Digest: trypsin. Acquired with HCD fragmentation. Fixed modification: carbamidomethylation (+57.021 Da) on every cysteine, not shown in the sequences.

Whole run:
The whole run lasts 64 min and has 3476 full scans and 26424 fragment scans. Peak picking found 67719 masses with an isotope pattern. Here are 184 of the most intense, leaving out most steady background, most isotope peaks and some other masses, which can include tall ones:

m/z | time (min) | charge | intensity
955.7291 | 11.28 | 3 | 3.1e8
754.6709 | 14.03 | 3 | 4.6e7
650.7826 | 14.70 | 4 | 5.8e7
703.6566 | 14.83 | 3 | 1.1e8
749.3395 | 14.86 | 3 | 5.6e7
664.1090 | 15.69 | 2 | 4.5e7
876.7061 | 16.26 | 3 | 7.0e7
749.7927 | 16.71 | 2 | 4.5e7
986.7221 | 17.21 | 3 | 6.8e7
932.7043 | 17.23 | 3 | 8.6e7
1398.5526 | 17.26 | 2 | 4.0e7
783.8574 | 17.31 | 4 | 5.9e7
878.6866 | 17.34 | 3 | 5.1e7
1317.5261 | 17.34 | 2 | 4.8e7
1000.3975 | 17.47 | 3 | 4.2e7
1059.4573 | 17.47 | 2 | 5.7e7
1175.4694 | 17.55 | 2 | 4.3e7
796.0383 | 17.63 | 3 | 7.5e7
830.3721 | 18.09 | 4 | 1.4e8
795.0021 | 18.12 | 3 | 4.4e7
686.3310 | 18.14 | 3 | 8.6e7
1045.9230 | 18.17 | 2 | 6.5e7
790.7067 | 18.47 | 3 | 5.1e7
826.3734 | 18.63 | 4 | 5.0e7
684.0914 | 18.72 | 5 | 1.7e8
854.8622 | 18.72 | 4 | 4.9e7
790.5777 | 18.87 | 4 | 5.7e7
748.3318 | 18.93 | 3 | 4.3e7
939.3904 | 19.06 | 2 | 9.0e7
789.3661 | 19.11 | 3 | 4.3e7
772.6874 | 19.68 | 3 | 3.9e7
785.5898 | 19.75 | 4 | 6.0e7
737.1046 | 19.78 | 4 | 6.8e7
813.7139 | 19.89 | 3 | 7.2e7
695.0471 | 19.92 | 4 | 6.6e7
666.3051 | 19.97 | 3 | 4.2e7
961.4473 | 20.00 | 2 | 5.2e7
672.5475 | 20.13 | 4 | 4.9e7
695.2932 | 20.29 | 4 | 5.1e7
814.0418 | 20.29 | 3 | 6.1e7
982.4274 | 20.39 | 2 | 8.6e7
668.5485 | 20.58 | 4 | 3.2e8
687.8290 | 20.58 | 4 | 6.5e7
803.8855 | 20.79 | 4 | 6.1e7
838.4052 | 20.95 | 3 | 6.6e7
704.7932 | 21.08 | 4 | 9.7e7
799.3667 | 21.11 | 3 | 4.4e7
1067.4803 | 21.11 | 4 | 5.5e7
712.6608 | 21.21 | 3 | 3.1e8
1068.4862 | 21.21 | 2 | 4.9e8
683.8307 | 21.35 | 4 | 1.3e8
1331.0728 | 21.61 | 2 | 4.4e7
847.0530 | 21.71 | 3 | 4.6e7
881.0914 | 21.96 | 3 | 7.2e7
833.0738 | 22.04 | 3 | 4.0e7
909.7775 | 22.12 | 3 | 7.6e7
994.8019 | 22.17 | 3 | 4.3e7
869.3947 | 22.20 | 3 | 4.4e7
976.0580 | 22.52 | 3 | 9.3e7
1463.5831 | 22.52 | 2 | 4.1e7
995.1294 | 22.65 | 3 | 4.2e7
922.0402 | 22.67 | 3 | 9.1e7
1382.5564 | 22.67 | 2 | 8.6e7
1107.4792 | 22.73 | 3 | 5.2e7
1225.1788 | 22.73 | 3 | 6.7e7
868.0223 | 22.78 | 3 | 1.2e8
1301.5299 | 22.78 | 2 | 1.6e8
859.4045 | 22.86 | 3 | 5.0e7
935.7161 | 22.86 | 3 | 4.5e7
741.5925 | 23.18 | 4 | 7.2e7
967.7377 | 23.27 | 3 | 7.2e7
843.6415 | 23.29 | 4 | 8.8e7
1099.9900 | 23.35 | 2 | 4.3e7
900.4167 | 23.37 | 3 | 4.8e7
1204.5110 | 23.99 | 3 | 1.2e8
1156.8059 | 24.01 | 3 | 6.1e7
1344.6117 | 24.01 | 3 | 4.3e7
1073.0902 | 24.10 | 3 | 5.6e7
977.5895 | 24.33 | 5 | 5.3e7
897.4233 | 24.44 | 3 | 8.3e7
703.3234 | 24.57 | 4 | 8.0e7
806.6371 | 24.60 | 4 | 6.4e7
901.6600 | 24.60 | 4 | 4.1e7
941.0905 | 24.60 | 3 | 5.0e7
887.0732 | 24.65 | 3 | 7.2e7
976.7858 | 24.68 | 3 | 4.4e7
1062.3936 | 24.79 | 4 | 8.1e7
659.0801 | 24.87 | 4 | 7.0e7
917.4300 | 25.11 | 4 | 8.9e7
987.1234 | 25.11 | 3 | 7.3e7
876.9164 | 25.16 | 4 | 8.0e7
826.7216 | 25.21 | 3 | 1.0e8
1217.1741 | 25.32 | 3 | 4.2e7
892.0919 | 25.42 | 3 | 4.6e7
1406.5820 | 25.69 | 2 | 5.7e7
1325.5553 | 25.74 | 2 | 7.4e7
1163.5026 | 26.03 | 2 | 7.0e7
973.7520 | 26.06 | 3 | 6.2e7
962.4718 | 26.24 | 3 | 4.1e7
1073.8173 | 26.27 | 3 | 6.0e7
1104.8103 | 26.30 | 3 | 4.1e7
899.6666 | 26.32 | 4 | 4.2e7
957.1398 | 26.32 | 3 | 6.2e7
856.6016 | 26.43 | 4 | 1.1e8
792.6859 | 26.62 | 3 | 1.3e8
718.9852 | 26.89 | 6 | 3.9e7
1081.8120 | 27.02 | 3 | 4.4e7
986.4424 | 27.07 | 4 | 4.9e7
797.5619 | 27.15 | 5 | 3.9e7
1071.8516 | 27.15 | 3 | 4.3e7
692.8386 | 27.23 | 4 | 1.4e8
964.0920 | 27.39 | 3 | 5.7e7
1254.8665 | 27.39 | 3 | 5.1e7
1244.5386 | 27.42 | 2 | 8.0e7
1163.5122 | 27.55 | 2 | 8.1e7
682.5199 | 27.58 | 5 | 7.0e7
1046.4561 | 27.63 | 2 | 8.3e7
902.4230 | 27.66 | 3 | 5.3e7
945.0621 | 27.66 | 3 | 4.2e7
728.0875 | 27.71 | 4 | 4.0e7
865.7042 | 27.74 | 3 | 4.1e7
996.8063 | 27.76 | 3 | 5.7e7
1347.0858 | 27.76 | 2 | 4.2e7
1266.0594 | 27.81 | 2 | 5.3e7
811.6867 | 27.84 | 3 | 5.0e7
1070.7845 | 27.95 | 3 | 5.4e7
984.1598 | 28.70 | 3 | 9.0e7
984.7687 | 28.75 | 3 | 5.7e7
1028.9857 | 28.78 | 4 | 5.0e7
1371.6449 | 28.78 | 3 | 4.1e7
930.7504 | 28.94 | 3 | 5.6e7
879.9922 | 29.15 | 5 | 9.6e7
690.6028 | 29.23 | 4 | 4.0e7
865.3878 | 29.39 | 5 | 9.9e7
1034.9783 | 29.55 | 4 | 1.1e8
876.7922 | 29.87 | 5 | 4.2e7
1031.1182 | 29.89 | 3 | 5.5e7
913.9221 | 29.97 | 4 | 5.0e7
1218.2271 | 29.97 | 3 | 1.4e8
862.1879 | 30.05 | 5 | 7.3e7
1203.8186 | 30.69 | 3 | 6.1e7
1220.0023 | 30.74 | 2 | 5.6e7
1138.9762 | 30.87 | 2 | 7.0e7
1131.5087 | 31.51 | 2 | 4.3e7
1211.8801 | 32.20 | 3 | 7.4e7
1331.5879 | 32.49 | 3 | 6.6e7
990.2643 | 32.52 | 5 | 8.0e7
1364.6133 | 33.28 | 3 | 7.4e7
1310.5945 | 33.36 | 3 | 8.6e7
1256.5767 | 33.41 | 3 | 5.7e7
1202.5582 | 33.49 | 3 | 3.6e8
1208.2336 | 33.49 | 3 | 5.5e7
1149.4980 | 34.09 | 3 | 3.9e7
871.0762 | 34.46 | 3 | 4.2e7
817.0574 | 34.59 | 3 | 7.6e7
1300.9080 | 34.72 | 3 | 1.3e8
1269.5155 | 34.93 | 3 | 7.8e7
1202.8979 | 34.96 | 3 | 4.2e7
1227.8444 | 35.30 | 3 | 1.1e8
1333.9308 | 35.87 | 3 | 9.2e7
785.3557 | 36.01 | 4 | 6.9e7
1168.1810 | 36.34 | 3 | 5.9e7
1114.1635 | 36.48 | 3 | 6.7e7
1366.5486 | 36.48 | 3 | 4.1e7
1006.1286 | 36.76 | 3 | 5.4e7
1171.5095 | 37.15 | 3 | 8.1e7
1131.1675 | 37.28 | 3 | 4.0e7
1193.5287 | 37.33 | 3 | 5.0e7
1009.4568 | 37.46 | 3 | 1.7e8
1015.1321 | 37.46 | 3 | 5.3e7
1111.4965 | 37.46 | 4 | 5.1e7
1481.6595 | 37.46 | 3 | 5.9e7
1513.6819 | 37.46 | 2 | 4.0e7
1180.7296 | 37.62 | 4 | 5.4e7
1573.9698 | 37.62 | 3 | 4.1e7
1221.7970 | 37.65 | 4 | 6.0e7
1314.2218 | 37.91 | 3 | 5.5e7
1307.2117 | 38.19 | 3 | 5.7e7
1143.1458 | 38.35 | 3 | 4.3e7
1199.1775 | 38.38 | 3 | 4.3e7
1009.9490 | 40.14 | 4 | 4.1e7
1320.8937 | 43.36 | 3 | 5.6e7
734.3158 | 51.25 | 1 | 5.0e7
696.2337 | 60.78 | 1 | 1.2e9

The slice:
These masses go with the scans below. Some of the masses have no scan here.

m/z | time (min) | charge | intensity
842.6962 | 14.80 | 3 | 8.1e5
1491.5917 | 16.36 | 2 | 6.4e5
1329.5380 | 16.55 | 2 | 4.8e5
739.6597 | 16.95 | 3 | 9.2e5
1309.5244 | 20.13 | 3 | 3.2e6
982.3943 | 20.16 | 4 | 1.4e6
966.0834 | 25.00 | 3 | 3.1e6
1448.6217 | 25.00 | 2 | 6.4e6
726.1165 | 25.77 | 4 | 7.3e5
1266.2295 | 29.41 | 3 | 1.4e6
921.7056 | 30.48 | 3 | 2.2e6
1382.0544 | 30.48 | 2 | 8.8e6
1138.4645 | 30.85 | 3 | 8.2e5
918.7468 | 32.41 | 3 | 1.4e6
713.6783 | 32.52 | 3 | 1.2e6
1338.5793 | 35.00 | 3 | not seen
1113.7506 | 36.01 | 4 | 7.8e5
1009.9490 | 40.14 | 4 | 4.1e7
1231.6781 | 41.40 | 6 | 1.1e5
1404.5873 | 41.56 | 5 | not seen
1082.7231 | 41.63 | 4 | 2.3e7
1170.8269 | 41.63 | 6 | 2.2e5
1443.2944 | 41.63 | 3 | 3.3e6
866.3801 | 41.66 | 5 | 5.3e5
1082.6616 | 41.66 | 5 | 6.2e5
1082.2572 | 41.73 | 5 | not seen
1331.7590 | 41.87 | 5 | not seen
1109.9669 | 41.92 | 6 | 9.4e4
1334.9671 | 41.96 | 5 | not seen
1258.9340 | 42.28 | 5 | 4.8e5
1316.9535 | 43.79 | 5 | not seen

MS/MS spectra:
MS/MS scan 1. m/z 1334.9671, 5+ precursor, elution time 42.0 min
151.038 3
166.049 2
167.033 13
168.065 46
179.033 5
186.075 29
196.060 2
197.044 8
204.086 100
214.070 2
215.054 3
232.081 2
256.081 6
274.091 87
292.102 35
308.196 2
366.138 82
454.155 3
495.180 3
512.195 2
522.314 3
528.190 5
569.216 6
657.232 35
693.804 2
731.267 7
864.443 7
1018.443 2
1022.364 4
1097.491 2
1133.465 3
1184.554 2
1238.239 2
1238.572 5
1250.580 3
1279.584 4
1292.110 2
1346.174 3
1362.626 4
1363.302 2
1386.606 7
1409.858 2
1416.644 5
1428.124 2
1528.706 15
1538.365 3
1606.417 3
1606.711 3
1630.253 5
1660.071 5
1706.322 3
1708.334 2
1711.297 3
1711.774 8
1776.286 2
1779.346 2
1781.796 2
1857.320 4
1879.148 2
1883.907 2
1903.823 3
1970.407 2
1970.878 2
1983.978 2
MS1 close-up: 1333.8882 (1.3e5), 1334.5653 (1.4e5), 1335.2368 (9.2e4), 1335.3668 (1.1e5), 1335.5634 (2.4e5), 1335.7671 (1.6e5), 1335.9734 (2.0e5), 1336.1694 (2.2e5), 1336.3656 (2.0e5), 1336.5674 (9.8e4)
Top hit: unknown

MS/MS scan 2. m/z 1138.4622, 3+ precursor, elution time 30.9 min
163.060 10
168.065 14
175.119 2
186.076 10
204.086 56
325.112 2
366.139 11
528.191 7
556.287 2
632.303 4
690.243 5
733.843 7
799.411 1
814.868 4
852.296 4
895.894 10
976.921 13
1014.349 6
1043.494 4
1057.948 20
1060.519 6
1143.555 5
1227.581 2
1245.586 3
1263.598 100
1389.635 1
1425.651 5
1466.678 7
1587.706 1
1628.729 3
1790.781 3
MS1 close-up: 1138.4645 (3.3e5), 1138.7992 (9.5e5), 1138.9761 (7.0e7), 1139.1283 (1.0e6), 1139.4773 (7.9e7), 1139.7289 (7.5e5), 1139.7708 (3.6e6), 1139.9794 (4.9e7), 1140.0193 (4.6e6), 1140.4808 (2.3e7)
Top hit: FN(+2352.85)GSVSFFR
How sure: 90%
Could also be: none
Labelled peaks: oxonium HexNAc-2H2O 168.065, y1 175.119, oxonium HexNAc-H2O 186.076, oxonium HexNAc 204.086, oxonium HexHexNAc 366.139, oxonium Hex2HexNAc 528.191, y4 556.287, Y1(2+) 632.303, Y2(2+) 733.843, y7 799.411, Y3(2+) 814.868, Y4(2+) 895.894, Y5(2+) 976.921, Y0 1060.519, Y1 1263.598, Y2 1466.678, Y3 1628.729, Y4 1790.781

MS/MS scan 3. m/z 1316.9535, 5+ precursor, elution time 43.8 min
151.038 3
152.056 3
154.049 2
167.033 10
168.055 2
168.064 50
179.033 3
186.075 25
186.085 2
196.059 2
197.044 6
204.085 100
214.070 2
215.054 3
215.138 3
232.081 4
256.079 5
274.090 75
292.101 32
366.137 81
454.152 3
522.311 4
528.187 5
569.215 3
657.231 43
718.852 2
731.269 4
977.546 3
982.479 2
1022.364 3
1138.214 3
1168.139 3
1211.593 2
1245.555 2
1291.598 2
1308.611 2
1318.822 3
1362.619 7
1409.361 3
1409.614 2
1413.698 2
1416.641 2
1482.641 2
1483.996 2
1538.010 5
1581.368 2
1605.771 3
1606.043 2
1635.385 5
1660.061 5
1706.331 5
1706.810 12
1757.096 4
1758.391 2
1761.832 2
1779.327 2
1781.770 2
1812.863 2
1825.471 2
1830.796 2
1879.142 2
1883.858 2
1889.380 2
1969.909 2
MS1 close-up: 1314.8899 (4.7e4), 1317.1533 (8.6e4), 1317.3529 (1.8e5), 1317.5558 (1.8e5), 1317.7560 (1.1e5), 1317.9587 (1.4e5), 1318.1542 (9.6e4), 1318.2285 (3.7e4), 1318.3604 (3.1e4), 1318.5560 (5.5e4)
Top hit: IN(+3372.19)GTQICPNDLVAFHDFSSDLENVPHLR
How sure: 90%
Could also be: none
Labelled peaks: oxonium HexNAc-2H2O 168.064, oxonium HexNAc-H2O 186.075, oxonium HexNAc 204.085, oxonium NeuAc-H2O 274.090, oxonium NeuAc 292.101, oxonium HexHexNAc 366.137, y4 522.311, oxonium Hex2HexNAc 528.187, oxonium HexHexNAcNeuAc 657.231, y8 977.546, y21(2+) 1211.593, y22(2+) 1291.598, b12-NH3 1308.611, y12 1413.698, Y1+Fuc(2+) 1779.327, y15 1812.863, Y4(2+) 1969.909

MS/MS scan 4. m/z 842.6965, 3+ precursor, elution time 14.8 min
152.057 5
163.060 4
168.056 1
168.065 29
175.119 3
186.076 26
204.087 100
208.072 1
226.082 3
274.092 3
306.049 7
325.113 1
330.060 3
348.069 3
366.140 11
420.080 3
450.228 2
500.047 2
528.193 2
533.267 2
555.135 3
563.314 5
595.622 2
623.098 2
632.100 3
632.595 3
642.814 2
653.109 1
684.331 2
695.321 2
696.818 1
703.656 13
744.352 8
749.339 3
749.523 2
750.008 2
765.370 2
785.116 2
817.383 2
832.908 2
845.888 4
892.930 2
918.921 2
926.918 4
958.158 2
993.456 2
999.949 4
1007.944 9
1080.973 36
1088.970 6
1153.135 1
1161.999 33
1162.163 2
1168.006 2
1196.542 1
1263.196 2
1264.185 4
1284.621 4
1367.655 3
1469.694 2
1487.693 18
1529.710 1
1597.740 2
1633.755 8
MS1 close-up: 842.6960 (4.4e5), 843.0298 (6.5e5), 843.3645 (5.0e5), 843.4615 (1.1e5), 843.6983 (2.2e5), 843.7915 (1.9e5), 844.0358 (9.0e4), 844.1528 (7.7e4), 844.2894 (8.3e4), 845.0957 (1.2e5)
Top hit: YKN(+1241.45)NSDISSTR
How sure: 90%
Could also be: none
Labelled peaks: oxonium HexNAc-2H2O 168.065, y1 175.119, oxonium HexNAc-H2O 186.076, oxonium HexNAc 204.087, oxonium HexHexNAc 366.140, y4 450.228, oxonium Hex2HexNAc 528.193, y5 563.314, Y0(2+) 642.814, Y1(2+) 744.352, y7 765.370, b7-H2O 817.383, Y2(2+) 845.888, Y2+Fuc(2+) 918.921, Y3(2+) 926.918, y9 993.456, Y4(2+) 1007.944, Y5(2+) 1088.970, Y0 1284.621, Y1 1487.693, Y1+Fuc 1633.755

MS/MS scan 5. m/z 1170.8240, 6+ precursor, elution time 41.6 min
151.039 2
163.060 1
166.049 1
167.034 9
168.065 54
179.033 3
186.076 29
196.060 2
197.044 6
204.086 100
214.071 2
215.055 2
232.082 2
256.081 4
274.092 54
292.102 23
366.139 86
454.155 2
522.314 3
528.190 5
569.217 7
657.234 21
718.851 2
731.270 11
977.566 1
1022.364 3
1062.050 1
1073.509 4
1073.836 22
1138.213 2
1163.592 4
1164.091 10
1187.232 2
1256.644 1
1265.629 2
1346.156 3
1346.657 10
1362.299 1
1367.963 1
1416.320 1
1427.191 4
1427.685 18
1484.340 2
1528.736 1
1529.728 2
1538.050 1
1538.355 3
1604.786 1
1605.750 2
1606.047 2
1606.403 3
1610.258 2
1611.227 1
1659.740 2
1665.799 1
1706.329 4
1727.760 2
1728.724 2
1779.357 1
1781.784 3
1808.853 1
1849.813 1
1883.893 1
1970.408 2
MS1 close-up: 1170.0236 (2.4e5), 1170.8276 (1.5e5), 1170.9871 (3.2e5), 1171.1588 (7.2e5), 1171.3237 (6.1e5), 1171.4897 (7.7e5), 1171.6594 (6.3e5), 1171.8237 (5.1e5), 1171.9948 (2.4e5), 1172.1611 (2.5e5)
Top hit: unassigned

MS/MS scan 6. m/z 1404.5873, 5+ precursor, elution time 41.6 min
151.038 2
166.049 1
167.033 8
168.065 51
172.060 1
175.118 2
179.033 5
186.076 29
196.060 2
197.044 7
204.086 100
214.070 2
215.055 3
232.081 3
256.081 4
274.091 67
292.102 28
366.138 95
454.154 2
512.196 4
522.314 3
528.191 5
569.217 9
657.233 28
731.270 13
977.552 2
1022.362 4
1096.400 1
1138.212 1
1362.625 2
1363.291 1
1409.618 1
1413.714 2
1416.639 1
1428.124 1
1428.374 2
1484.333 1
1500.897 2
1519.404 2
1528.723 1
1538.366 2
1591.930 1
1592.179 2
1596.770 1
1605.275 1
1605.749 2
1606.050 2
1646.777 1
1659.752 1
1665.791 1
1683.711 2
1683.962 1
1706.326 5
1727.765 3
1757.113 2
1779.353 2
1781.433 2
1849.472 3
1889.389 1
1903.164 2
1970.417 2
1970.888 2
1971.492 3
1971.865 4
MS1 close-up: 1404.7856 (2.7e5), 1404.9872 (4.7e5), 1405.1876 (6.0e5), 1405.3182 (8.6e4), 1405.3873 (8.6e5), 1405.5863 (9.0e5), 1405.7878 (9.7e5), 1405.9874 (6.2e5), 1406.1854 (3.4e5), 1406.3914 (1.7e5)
Top hit: INGTQICPNDLVAFHDFSSDLENVPHLR, glycosylated (about 3809 Da of glycan, composition uncertain), taking the precursor as the M+1 isotope peak
How sure: 90%
Could also be: none
Labelled peaks: oxonium HexNAc-2H2O 168.065, y1 175.118, oxonium HexNAc-H2O 186.076, oxonium HexNAc 204.086, oxonium NeuAc-H2O 274.091, oxonium NeuAc 292.102, oxonium HexHexNAc 366.138, oxonium HexHexNAcFuc 512.196, y4 522.314, oxonium Hex2HexNAc 528.191, oxonium HexHexNAcNeuAc 657.233, y8 977.552, y12 1413.714, y13 1528.723, y14 1665.791, Y1(2+) 1706.326, Y1+Fuc(2+) 1779.353

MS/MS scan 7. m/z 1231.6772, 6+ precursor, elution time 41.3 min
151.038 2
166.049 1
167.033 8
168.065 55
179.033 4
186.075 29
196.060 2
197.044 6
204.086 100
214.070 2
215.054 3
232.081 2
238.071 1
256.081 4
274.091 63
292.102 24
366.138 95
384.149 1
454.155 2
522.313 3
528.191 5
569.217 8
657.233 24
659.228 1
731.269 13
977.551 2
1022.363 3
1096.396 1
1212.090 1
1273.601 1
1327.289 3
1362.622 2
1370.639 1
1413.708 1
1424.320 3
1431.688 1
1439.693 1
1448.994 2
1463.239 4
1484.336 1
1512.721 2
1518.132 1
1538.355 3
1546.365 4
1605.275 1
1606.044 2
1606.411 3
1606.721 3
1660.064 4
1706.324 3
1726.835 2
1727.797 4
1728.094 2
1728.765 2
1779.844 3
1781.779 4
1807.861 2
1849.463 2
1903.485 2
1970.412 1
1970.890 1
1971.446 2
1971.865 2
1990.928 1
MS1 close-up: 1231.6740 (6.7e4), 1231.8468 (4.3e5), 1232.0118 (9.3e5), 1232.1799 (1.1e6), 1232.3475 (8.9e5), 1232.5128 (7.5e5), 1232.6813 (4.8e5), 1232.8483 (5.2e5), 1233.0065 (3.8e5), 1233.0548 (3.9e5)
Top hit: no reliable match

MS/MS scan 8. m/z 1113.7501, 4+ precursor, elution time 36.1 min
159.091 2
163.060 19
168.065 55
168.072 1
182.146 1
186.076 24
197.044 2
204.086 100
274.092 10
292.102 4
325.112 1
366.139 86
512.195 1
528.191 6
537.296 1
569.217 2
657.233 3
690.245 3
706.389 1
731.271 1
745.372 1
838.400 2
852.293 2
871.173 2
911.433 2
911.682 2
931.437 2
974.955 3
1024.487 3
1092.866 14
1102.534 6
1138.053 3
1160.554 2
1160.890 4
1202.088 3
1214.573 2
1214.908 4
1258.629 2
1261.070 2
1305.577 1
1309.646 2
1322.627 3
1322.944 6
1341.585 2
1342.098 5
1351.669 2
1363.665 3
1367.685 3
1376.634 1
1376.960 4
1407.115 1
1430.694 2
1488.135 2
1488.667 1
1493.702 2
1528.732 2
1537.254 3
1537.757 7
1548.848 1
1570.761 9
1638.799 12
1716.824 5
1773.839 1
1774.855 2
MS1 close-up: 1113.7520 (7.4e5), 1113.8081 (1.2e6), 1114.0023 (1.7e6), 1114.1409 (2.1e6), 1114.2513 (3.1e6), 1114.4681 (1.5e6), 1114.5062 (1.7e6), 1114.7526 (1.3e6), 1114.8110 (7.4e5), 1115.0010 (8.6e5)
Top hit: VNGTWLQAGVVSWGEGCAQPNRPGIYTR carrying about 1378 Da of N-glycan of unsettled composition
How sure: 90%
Could also be: none
Labelled peaks: W immonium 159.091, oxonium HexNAc-2H2O 168.065, oxonium HexNAc-H2O 186.076, oxonium HexNAc 204.086, oxonium HexHexNAc 366.139, oxonium Hex2HexNAc 528.191, y9(2+) 537.296, y6 706.389, y13(2+) 745.372, y15(2+) 838.400, y16(2+) 931.437, y17(2+) 974.955, y18(2+) 1024.487, Y1(3+) 1092.866, y20(2+) 1102.534, y21(2+) 1138.053, Y2(3+) 1160.554, Y2(3+) 13C 1160.890, y22(2+) 1202.088, Y3(3+) 1214.573, Y3(3+) 13C 1214.908, y23(2+) 1258.629, b25-NH3(2+) 1309.646, Y5(3+) 1322.627, y24(2+) 1351.669, y26(2+) 1430.694, Y0(2+) 1537.254, Y0(2+) 13C 1537.757, Y1(2+) 1638.799

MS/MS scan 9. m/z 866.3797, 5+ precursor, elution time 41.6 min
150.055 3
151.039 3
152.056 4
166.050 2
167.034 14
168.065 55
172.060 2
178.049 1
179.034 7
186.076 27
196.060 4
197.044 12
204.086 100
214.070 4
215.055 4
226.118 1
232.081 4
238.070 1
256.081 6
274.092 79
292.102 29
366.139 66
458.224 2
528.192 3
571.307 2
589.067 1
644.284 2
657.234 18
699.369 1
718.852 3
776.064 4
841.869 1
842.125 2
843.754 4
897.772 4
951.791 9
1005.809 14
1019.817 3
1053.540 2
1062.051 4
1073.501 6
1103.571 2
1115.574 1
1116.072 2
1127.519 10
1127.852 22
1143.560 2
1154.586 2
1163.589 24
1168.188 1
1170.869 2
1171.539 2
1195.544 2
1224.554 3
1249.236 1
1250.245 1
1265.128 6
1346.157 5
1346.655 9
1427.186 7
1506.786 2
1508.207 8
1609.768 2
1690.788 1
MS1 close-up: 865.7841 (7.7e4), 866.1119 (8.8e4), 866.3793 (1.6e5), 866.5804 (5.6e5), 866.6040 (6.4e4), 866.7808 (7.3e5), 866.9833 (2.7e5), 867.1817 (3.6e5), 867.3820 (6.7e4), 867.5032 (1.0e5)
Top hit: VDKDLQSLEDILHQVEN(+2204.77)K
How sure: 90%
Could also be: none
Labelled peaks: oxonium HexNAc-2H2O 168.065, oxonium HexNAc-H2O 186.076, oxonium HexNAc 204.086, oxonium NeuAc-H2O 274.092, oxonium NeuAc 292.102, oxonium HexHexNAc 366.139, b4 458.224, oxonium Hex2HexNAc 528.192, b5 571.307, oxonium HexHexNAcNeuAc 657.234, b6 699.369, Y1(3+) 776.064, Y2(3+) 843.754, Y3(3+) 897.772, Y4(3+) 951.791, Y5(3+) 1005.809, Y0(2+) 1062.051, b10 1143.560, Y1(2+) 1163.589, Y2(2+) 1265.128, Y3(2+) 1346.157, Y3(2+) 13C 1346.655, Y4(2+) 1427.186, b13 1506.786, Y5(2+) 1508.207

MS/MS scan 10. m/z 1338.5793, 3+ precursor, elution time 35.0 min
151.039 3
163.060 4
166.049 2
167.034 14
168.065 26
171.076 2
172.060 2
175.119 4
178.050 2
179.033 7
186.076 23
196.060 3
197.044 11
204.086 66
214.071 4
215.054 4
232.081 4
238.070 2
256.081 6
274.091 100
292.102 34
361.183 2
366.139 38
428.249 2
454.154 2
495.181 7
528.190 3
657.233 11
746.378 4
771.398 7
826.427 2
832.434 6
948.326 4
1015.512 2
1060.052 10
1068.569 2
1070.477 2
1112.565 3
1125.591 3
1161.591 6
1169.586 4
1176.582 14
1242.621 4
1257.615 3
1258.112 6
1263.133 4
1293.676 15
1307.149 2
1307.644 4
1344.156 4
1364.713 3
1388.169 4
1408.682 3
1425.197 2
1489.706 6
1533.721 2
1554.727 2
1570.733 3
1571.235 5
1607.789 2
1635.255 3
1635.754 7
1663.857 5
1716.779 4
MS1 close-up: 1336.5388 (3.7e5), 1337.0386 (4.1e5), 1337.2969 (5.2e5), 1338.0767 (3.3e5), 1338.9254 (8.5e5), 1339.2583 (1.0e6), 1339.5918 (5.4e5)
Top hit: unassigned

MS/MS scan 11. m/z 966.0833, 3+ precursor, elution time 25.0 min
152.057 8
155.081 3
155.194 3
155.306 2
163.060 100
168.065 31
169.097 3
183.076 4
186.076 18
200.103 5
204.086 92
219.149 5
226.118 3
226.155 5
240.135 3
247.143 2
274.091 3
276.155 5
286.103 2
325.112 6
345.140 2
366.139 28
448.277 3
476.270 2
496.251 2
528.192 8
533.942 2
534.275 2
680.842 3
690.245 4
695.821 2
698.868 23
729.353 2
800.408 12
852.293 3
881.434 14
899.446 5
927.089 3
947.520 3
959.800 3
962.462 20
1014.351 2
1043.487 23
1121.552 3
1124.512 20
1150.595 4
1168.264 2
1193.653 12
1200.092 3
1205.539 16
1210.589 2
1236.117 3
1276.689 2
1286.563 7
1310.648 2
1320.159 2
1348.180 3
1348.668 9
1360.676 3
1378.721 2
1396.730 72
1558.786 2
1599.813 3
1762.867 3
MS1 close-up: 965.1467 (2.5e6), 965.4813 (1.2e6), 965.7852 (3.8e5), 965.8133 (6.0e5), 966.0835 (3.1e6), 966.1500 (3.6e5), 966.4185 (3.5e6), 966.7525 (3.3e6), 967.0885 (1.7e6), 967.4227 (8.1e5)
Top hit: VFGSQN(+1702.58)LTTVK
How sure: 90%
Could also be: none
Labelled peaks: oxonium HexNAc-2H2O 168.065, oxonium HexNAc-H2O 186.076, oxonium HexNAc 204.086, a2 219.149, b2 247.143, oxonium HexHexNAc 366.139, y4 448.277, oxonium Hex2HexNAc 528.192, Y2(3+) 533.942, Y2(3+) 13C 534.275, Y1(2+) 698.868, b7-NH3 729.353, Y2(2+) 800.408, Y3(2+) 881.434, y9 947.520, Y4(2+) 962.462, Y5(2+) 1043.487, Y0 1193.653, Y1 1396.730, Y2 1599.813

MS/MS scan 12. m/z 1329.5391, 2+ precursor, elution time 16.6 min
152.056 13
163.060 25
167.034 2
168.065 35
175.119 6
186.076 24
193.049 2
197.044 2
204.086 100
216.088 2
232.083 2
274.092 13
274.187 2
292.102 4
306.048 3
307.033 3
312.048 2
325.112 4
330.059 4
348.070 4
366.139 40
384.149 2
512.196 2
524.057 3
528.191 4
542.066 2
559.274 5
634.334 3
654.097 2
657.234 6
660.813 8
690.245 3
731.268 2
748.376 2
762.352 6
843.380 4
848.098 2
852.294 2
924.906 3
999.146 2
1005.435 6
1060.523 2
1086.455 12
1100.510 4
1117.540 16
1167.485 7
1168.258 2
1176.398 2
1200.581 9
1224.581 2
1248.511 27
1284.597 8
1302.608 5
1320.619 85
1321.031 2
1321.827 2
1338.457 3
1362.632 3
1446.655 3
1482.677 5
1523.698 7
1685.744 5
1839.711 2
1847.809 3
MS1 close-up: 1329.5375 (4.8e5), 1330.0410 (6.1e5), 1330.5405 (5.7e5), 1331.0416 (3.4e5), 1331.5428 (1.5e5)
Top hit: GPTNNTCVVR carrying about 1541 Da of N-glycan of unsettled composition
How sure: 90%
Could also be: none
Labelled peaks: oxonium HexNAc-2H2O 168.065, y1 175.119, oxonium HexNAc-H2O 186.076, oxonium HexNAc 204.086, y2 274.187, oxonium HexHexNAc 366.139, oxonium Hex2HexNAc 528.191, Y0(2+) 559.274, y5 634.334, Y1(2+) 660.813, y6 748.376, Y2(2+) 762.352, Y3(2+) 843.380, Y5(2+) 1005.435, y9 1060.523, Y0 1117.540, Y1 1320.619, Y2 1523.698, Y3 1685.744, Y4 1847.809

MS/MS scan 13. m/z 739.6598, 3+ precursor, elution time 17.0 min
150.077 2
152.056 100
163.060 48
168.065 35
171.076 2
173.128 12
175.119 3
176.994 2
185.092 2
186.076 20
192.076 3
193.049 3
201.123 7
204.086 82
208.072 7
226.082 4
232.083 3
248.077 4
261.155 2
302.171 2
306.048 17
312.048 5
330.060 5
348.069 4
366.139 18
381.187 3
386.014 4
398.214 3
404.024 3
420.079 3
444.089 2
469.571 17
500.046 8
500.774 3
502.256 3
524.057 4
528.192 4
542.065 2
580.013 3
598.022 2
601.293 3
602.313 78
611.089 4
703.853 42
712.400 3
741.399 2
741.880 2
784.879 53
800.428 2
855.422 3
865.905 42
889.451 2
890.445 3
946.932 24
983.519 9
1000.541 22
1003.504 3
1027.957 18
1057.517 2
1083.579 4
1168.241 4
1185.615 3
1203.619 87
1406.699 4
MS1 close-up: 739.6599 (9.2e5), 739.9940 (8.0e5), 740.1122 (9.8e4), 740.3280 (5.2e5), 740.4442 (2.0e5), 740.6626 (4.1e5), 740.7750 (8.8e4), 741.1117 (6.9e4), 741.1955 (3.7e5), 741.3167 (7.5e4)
Top hit: SLTTSLHN(+1216.42)K
How sure: 90%
Could also be: none
Labelled peaks: oxonium HexNAc-2H2O 168.065, a2 173.128, oxonium HexNAc-H2O 186.076, b2 201.123, oxonium HexNAc 204.086, y2 261.155, b3 302.171, oxonium HexHexNAc 366.139, y3-NH3 381.187, y3 398.214, Y2(3+) 469.571, Y0(2+) 500.774, oxonium Hex2HexNAc 528.192, Y1(2+) 602.313, Y2(2+) 703.853, Y3(2+) 784.879, y7 800.428, Y4(2+) 865.905, Y5(2+) 946.932, Y0 1000.541, Y1 1203.619, Y2 1406.699

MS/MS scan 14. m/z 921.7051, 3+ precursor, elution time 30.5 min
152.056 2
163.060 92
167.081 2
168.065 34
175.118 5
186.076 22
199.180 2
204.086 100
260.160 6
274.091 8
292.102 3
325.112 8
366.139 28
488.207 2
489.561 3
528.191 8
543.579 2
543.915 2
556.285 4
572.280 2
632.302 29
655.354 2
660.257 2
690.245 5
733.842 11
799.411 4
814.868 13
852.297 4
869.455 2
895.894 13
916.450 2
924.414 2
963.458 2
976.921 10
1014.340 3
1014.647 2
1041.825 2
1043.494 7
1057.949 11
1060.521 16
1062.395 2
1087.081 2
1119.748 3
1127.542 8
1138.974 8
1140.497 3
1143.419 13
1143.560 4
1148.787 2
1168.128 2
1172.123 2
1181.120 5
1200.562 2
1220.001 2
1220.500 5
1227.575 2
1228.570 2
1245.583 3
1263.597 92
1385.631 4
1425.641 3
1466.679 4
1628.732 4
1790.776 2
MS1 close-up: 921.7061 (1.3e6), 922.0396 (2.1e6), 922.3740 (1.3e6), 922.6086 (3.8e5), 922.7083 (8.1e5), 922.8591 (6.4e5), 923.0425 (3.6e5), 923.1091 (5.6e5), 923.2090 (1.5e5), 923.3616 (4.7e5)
Top hit: FNGSVSFFR plus an N-glycan near 1703 Da; its composition is open
How sure: 90%
Could also be: none
Labelled peaks: oxonium HexNAc-2H2O 168.065, y1 175.118, oxonium HexNAc-H2O 186.076, oxonium HexNAc 204.086, oxonium HexHexNAc 366.139, b5-NH3 488.207, Y2(3+) 489.561, oxonium Hex2HexNAc 528.191, Y3(3+) 543.579, Y3(3+) 13C 543.915, y4 556.285, Y1(2+) 632.302, y5 655.354, Y2(2+) 733.842, y7 799.411, Y3(2+) 814.868, Y4(2+) 895.894, Y5(2+) 976.921, Y0 1060.521, Y1 1263.597, Y2 1466.679, Y3 1628.732, Y4 1790.776

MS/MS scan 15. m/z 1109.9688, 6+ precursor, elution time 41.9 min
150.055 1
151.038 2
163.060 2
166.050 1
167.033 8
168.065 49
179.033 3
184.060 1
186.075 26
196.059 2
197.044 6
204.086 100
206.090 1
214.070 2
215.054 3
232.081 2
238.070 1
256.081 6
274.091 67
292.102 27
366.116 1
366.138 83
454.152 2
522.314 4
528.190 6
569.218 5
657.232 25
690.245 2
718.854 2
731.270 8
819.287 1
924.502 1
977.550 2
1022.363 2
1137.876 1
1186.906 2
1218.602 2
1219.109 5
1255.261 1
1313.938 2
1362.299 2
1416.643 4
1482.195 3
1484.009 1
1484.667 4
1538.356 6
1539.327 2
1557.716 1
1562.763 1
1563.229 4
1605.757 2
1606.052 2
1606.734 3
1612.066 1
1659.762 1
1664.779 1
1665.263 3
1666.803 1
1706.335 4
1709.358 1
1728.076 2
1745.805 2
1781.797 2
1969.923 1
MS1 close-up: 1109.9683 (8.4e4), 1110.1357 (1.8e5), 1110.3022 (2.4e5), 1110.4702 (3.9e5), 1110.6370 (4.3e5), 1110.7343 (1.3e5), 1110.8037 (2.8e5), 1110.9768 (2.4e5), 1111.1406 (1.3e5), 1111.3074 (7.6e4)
Top hit: no confident match

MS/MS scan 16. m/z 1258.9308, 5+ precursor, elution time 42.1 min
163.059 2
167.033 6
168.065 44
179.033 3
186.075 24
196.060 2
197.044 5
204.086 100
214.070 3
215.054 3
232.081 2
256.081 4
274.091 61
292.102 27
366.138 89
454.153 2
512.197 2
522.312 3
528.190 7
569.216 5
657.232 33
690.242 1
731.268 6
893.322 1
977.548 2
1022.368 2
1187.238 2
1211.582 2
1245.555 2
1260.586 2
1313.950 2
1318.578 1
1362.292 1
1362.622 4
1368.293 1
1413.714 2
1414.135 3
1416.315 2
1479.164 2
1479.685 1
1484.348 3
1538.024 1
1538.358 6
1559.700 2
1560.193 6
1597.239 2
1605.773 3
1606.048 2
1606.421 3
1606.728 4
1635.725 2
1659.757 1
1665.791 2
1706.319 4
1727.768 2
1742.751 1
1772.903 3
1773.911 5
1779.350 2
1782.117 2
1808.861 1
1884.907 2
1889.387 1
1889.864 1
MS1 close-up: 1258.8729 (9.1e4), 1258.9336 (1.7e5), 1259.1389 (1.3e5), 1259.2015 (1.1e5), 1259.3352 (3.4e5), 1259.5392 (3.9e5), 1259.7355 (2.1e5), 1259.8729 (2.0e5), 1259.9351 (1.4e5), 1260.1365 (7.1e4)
Top hit: unidentified

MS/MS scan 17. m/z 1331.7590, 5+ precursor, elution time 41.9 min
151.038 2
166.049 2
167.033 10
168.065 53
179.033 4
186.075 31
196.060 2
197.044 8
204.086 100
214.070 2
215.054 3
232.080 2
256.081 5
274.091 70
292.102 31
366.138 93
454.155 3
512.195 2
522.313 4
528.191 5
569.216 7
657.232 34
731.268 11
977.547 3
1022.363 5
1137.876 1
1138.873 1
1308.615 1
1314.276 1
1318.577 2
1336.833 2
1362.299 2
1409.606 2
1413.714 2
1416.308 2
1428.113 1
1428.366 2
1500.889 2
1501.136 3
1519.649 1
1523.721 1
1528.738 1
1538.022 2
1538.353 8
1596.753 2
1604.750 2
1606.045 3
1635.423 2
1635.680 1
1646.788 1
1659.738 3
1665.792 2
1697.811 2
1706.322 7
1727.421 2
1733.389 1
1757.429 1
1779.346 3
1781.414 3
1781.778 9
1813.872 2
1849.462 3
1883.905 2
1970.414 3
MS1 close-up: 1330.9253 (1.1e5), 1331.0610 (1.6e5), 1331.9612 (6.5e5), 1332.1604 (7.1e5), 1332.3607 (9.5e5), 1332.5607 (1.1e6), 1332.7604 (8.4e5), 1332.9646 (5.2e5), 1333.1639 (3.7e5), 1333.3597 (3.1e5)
Top hit: INGTQICPNDLVAFHDFSSDLENVPHLR carrying about 3446 Da of N-glycan of unsettled composition
How sure: 90%
Could also be: none
Labelled peaks: oxonium HexNAc-2H2O 168.065, oxonium HexNAc-H2O 186.075, oxonium HexNAc 204.086, oxonium NeuAc-H2O 274.091, oxonium NeuAc 292.102, oxonium HexHexNAc 366.138, oxonium HexHexNAcFuc 512.195, y4 522.313, oxonium Hex2HexNAc 528.191, oxonium HexHexNAcNeuAc 657.232, y8 977.547, Y1(3+) 1137.876, b12-NH3 1308.615, y12 1413.714, y13 1528.738, y14 1665.792, Y1(2+) 1706.322, Y1+Fuc(2+) 1779.346, y16 1883.905

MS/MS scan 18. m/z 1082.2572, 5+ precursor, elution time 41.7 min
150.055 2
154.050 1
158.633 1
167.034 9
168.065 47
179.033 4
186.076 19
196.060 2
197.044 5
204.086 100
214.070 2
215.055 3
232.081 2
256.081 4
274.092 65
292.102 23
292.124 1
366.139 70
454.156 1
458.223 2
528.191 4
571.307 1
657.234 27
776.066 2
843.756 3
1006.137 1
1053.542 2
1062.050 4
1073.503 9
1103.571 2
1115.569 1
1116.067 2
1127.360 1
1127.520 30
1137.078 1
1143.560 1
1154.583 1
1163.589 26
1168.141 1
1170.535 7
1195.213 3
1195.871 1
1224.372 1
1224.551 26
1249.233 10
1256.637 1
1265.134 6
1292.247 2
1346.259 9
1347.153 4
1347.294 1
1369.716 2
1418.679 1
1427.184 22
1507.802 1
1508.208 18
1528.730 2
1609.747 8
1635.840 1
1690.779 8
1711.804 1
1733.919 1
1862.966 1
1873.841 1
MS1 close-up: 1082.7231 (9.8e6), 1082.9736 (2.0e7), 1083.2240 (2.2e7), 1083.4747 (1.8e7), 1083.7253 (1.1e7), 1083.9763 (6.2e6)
Top hit: VDKDLQSLEDILHQVENK carrying about 3284 Da of N-glycan of unsettled composition
How sure: 90%
Could also be: none
Labelled peaks: oxonium HexNAc-2H2O 168.065, oxonium HexNAc-H2O 186.076, oxonium HexNAc 204.086, oxonium NeuAc-H2O 274.092, oxonium NeuAc 292.102, oxonium HexHexNAc 366.139, b4 458.223, oxonium Hex2HexNAc 528.191, b5 571.307, oxonium HexHexNAcNeuAc 657.234, Y1(3+) 776.066, Y2(3+) 843.756, Y0(2+) 1062.050, b10 1143.560, Y1(2+) 1163.589, b11 1256.637, Y2(2+) 1265.134, b12 1369.716, Y4(2+) 1427.184, Y5(2+) 1508.208, b15 1733.919, b16 1862.966

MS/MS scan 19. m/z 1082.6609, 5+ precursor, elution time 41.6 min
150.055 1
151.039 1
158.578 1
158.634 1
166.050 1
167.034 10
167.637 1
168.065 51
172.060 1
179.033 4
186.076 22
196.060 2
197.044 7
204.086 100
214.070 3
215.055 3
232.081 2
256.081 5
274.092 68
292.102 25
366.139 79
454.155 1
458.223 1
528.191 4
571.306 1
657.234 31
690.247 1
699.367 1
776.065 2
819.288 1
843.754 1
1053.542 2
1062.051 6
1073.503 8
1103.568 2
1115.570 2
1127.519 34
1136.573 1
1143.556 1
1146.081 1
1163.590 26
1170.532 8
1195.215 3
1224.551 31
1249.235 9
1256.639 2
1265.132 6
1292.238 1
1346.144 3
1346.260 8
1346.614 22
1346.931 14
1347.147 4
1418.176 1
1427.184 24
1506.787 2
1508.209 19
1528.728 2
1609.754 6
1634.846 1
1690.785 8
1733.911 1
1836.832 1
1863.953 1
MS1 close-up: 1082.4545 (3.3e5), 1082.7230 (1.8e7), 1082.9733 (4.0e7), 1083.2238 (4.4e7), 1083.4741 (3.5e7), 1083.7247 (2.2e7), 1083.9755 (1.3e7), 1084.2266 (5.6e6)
Top hit: VDKDLQSLEDILHQVENK, glycosylated (about 3285 Da of glycan, composition uncertain), taking the precursor as the M+1 isotope peak
How sure: 90%
Could also be: none
Labelled peaks: oxonium HexNAc-2H2O 168.065, oxonium HexNAc-H2O 186.076, oxonium HexNAc 204.086, oxonium NeuAc-H2O 274.092, oxonium NeuAc 292.102, oxonium HexHexNAc 366.139, b4 458.223, oxonium Hex2HexNAc 528.191, b5 571.306, oxonium HexHexNAcNeuAc 657.234, b6 699.367, Y1(3+) 776.065, Y2(3+) 843.754, Y0(2+) 1062.051, b10 1143.556, Y1(2+) 1163.590, b11 1256.639, Y2(2+) 1265.132, Y3(2+) 1346.144, Y4(2+) 1427.184, b13 1506.787, Y5(2+) 1508.209, b14 1634.846, b15 1733.911

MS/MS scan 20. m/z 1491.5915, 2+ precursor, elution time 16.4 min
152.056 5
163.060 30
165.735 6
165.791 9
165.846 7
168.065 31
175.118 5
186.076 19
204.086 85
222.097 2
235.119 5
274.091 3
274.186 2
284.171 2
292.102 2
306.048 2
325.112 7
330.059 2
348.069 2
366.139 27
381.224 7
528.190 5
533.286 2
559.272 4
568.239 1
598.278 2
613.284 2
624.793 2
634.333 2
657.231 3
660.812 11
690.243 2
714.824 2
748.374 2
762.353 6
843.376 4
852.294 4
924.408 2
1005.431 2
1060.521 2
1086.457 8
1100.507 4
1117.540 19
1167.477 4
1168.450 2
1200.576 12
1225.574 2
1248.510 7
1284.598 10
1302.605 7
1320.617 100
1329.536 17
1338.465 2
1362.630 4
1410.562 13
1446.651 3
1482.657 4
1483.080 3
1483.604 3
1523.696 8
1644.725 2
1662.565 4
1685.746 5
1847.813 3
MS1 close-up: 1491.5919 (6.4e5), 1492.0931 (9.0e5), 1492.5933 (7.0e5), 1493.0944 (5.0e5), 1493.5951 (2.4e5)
Top hit: GPTNNTCVVR carrying about 1865 Da of N-glycan of unsettled composition
How sure: 90%
Could also be: none
Labelled peaks: oxonium HexNAc-2H2O 168.065, y1 175.118, oxonium HexNAc-H2O 186.076, oxonium HexNAc 204.086, y2 274.186, oxonium HexHexNAc 366.139, oxonium Hex2HexNAc 528.190, y4 533.286, Y0(2+) 559.272, b6-NH3 568.239, y5 634.333, Y1(2+) 660.812, y6 748.374, Y2(2+) 762.353, Y3(2+) 843.376, Y4(2+) 924.408, Y5(2+) 1005.431, y9 1060.521, Y0 1117.540, Y1 1320.617, Y2 1523.696, Y3 1685.746, Y4 1847.813

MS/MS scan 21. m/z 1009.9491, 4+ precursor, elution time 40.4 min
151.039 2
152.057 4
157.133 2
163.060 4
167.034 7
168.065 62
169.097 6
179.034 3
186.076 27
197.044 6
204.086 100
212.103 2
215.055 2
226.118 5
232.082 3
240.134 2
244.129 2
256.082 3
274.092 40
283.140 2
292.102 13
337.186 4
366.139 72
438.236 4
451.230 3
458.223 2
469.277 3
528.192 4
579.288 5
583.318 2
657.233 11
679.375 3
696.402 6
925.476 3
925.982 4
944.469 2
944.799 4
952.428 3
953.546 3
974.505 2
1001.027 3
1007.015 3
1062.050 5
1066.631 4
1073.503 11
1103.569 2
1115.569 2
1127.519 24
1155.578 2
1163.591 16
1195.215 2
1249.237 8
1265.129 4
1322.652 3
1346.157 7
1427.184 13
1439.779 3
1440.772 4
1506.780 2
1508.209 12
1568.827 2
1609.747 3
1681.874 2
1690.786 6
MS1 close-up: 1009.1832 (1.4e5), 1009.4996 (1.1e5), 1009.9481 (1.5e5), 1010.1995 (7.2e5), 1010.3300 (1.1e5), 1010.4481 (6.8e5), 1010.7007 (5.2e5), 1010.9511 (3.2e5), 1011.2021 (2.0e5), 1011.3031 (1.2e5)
Top hit: unknown

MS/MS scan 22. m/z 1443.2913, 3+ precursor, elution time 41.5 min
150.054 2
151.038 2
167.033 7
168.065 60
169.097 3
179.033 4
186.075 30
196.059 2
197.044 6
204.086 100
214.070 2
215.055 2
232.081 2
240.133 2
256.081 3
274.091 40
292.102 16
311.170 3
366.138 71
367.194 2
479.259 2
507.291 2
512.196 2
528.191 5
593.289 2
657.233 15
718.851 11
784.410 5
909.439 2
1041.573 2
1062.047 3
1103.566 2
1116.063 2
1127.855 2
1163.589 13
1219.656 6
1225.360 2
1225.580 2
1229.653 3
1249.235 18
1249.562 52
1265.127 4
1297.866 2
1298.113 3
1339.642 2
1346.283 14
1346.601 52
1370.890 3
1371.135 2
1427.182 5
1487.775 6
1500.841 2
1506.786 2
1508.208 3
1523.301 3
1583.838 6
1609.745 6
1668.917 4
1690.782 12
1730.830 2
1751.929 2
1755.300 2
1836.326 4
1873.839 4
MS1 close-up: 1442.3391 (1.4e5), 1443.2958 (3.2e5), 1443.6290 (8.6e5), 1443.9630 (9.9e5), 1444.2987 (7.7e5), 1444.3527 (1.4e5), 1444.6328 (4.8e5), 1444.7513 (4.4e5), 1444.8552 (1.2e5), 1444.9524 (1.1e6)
Top hit: no confident match

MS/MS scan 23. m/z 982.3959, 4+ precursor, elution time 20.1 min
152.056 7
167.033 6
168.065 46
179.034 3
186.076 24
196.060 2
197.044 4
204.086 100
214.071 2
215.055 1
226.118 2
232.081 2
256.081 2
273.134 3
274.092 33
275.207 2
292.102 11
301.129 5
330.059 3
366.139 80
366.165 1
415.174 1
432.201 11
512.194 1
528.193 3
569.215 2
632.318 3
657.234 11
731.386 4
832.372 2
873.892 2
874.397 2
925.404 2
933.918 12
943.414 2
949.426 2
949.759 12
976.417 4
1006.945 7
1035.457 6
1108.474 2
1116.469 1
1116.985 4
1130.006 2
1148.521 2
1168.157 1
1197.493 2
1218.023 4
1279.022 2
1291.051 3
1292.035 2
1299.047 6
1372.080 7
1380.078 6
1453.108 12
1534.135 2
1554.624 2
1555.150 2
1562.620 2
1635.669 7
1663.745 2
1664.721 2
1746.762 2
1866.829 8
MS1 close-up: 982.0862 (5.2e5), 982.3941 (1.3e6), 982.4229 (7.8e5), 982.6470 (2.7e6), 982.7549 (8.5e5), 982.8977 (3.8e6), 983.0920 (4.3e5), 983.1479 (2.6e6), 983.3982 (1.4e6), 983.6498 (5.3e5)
Top hit: HYTN(+2262.81)SSQDVTVPCR
How sure: 90%
Could also be: none
Labelled peaks: oxonium HexNAc-2H2O 168.065, oxonium HexNAc-H2O 186.076, oxonium HexNAc 204.086, a2 273.134, oxonium NeuAc-H2O 274.092, oxonium NeuAc 292.102, b2 301.129, oxonium HexHexNAc 366.139, y3-NH3 415.174, y3 432.201, oxonium HexHexNAcFuc 512.194, oxonium Hex2HexNAc 528.193, y5 632.318, oxonium HexHexNAcNeuAc 657.234, y6 731.386, Y0(2+) 832.372, Y1(2+) 933.918, Y1+Fuc(2+) 1006.945, Y2(2+) 1035.457, Y2+Fuc(2+) 1108.474, Y0 1663.745, Y1 1866.829

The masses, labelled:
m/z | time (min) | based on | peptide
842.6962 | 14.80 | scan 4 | YKN(+1241.45)NSDISSTR
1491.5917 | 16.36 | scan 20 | GPTNNTCVVR plus an N-glycan near 1865 Da; its composition is open
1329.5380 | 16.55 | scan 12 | GPTNNTCVVR with an N-glycan of about 1541 Da, composition not settled
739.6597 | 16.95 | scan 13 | SLTTSLHN(+1216.42)K
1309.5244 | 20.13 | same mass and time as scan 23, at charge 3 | HYTN(+2262.81)SSQDVTVPCR
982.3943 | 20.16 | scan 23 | HYTN(+2262.81)SSQDVTVPCR
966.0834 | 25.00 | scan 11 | VFGSQN(+1702.58)LTTVK
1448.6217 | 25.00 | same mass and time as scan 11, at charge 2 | VFGSQN(+1702.58)LTTVK
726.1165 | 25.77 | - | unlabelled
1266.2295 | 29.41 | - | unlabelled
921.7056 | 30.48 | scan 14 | FNGSVSFFR, glycosylated (about 1703 Da of glycan, composition uncertain)
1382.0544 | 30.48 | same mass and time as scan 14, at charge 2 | FNGSVSFFR with an N-glycan of about 1703 Da, composition not settled
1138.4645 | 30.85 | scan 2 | FN(+2352.85)GSVSFFR
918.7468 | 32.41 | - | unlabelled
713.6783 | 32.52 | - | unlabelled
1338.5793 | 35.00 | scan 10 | unlabelled
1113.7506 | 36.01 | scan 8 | VNGTWLQAGVVSWGEGCAQPNRPGIYTR, glycosylated (about 1378 Da of glycan, composition uncertain)
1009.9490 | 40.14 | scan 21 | unlabelled
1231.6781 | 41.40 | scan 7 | unlabelled
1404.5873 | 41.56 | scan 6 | INGTQICPNDLVAFHDFSSDLENVPHLR carrying about 3809 Da of N-glycan of unsettled composition, taking the precursor as the M+1 isotope peak
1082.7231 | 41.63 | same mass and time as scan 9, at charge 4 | VDKDLQSLEDILHQVEN(+2204.77)K
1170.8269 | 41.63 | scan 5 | unlabelled
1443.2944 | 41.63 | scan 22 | unlabelled
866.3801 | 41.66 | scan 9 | VDKDLQSLEDILHQVEN(+2204.77)K
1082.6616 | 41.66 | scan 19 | VDKDLQSLEDILHQVENK with an N-glycan of about 3285 Da, composition not settled, taking the precursor as the M+1 isotope peak
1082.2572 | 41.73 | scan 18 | VDKDLQSLEDILHQVENK with an N-glycan of about 3284 Da, composition not settled
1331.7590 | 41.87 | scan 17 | INGTQICPNDLVAFHDFSSDLENVPHLR with an N-glycan of about 3446 Da, composition not settled
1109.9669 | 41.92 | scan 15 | unlabelled
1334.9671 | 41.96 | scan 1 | unlabelled
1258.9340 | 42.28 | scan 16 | unlabelled
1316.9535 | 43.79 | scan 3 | IN(+3372.19)GTQICPNDLVAFHDFSSDLENVPHLR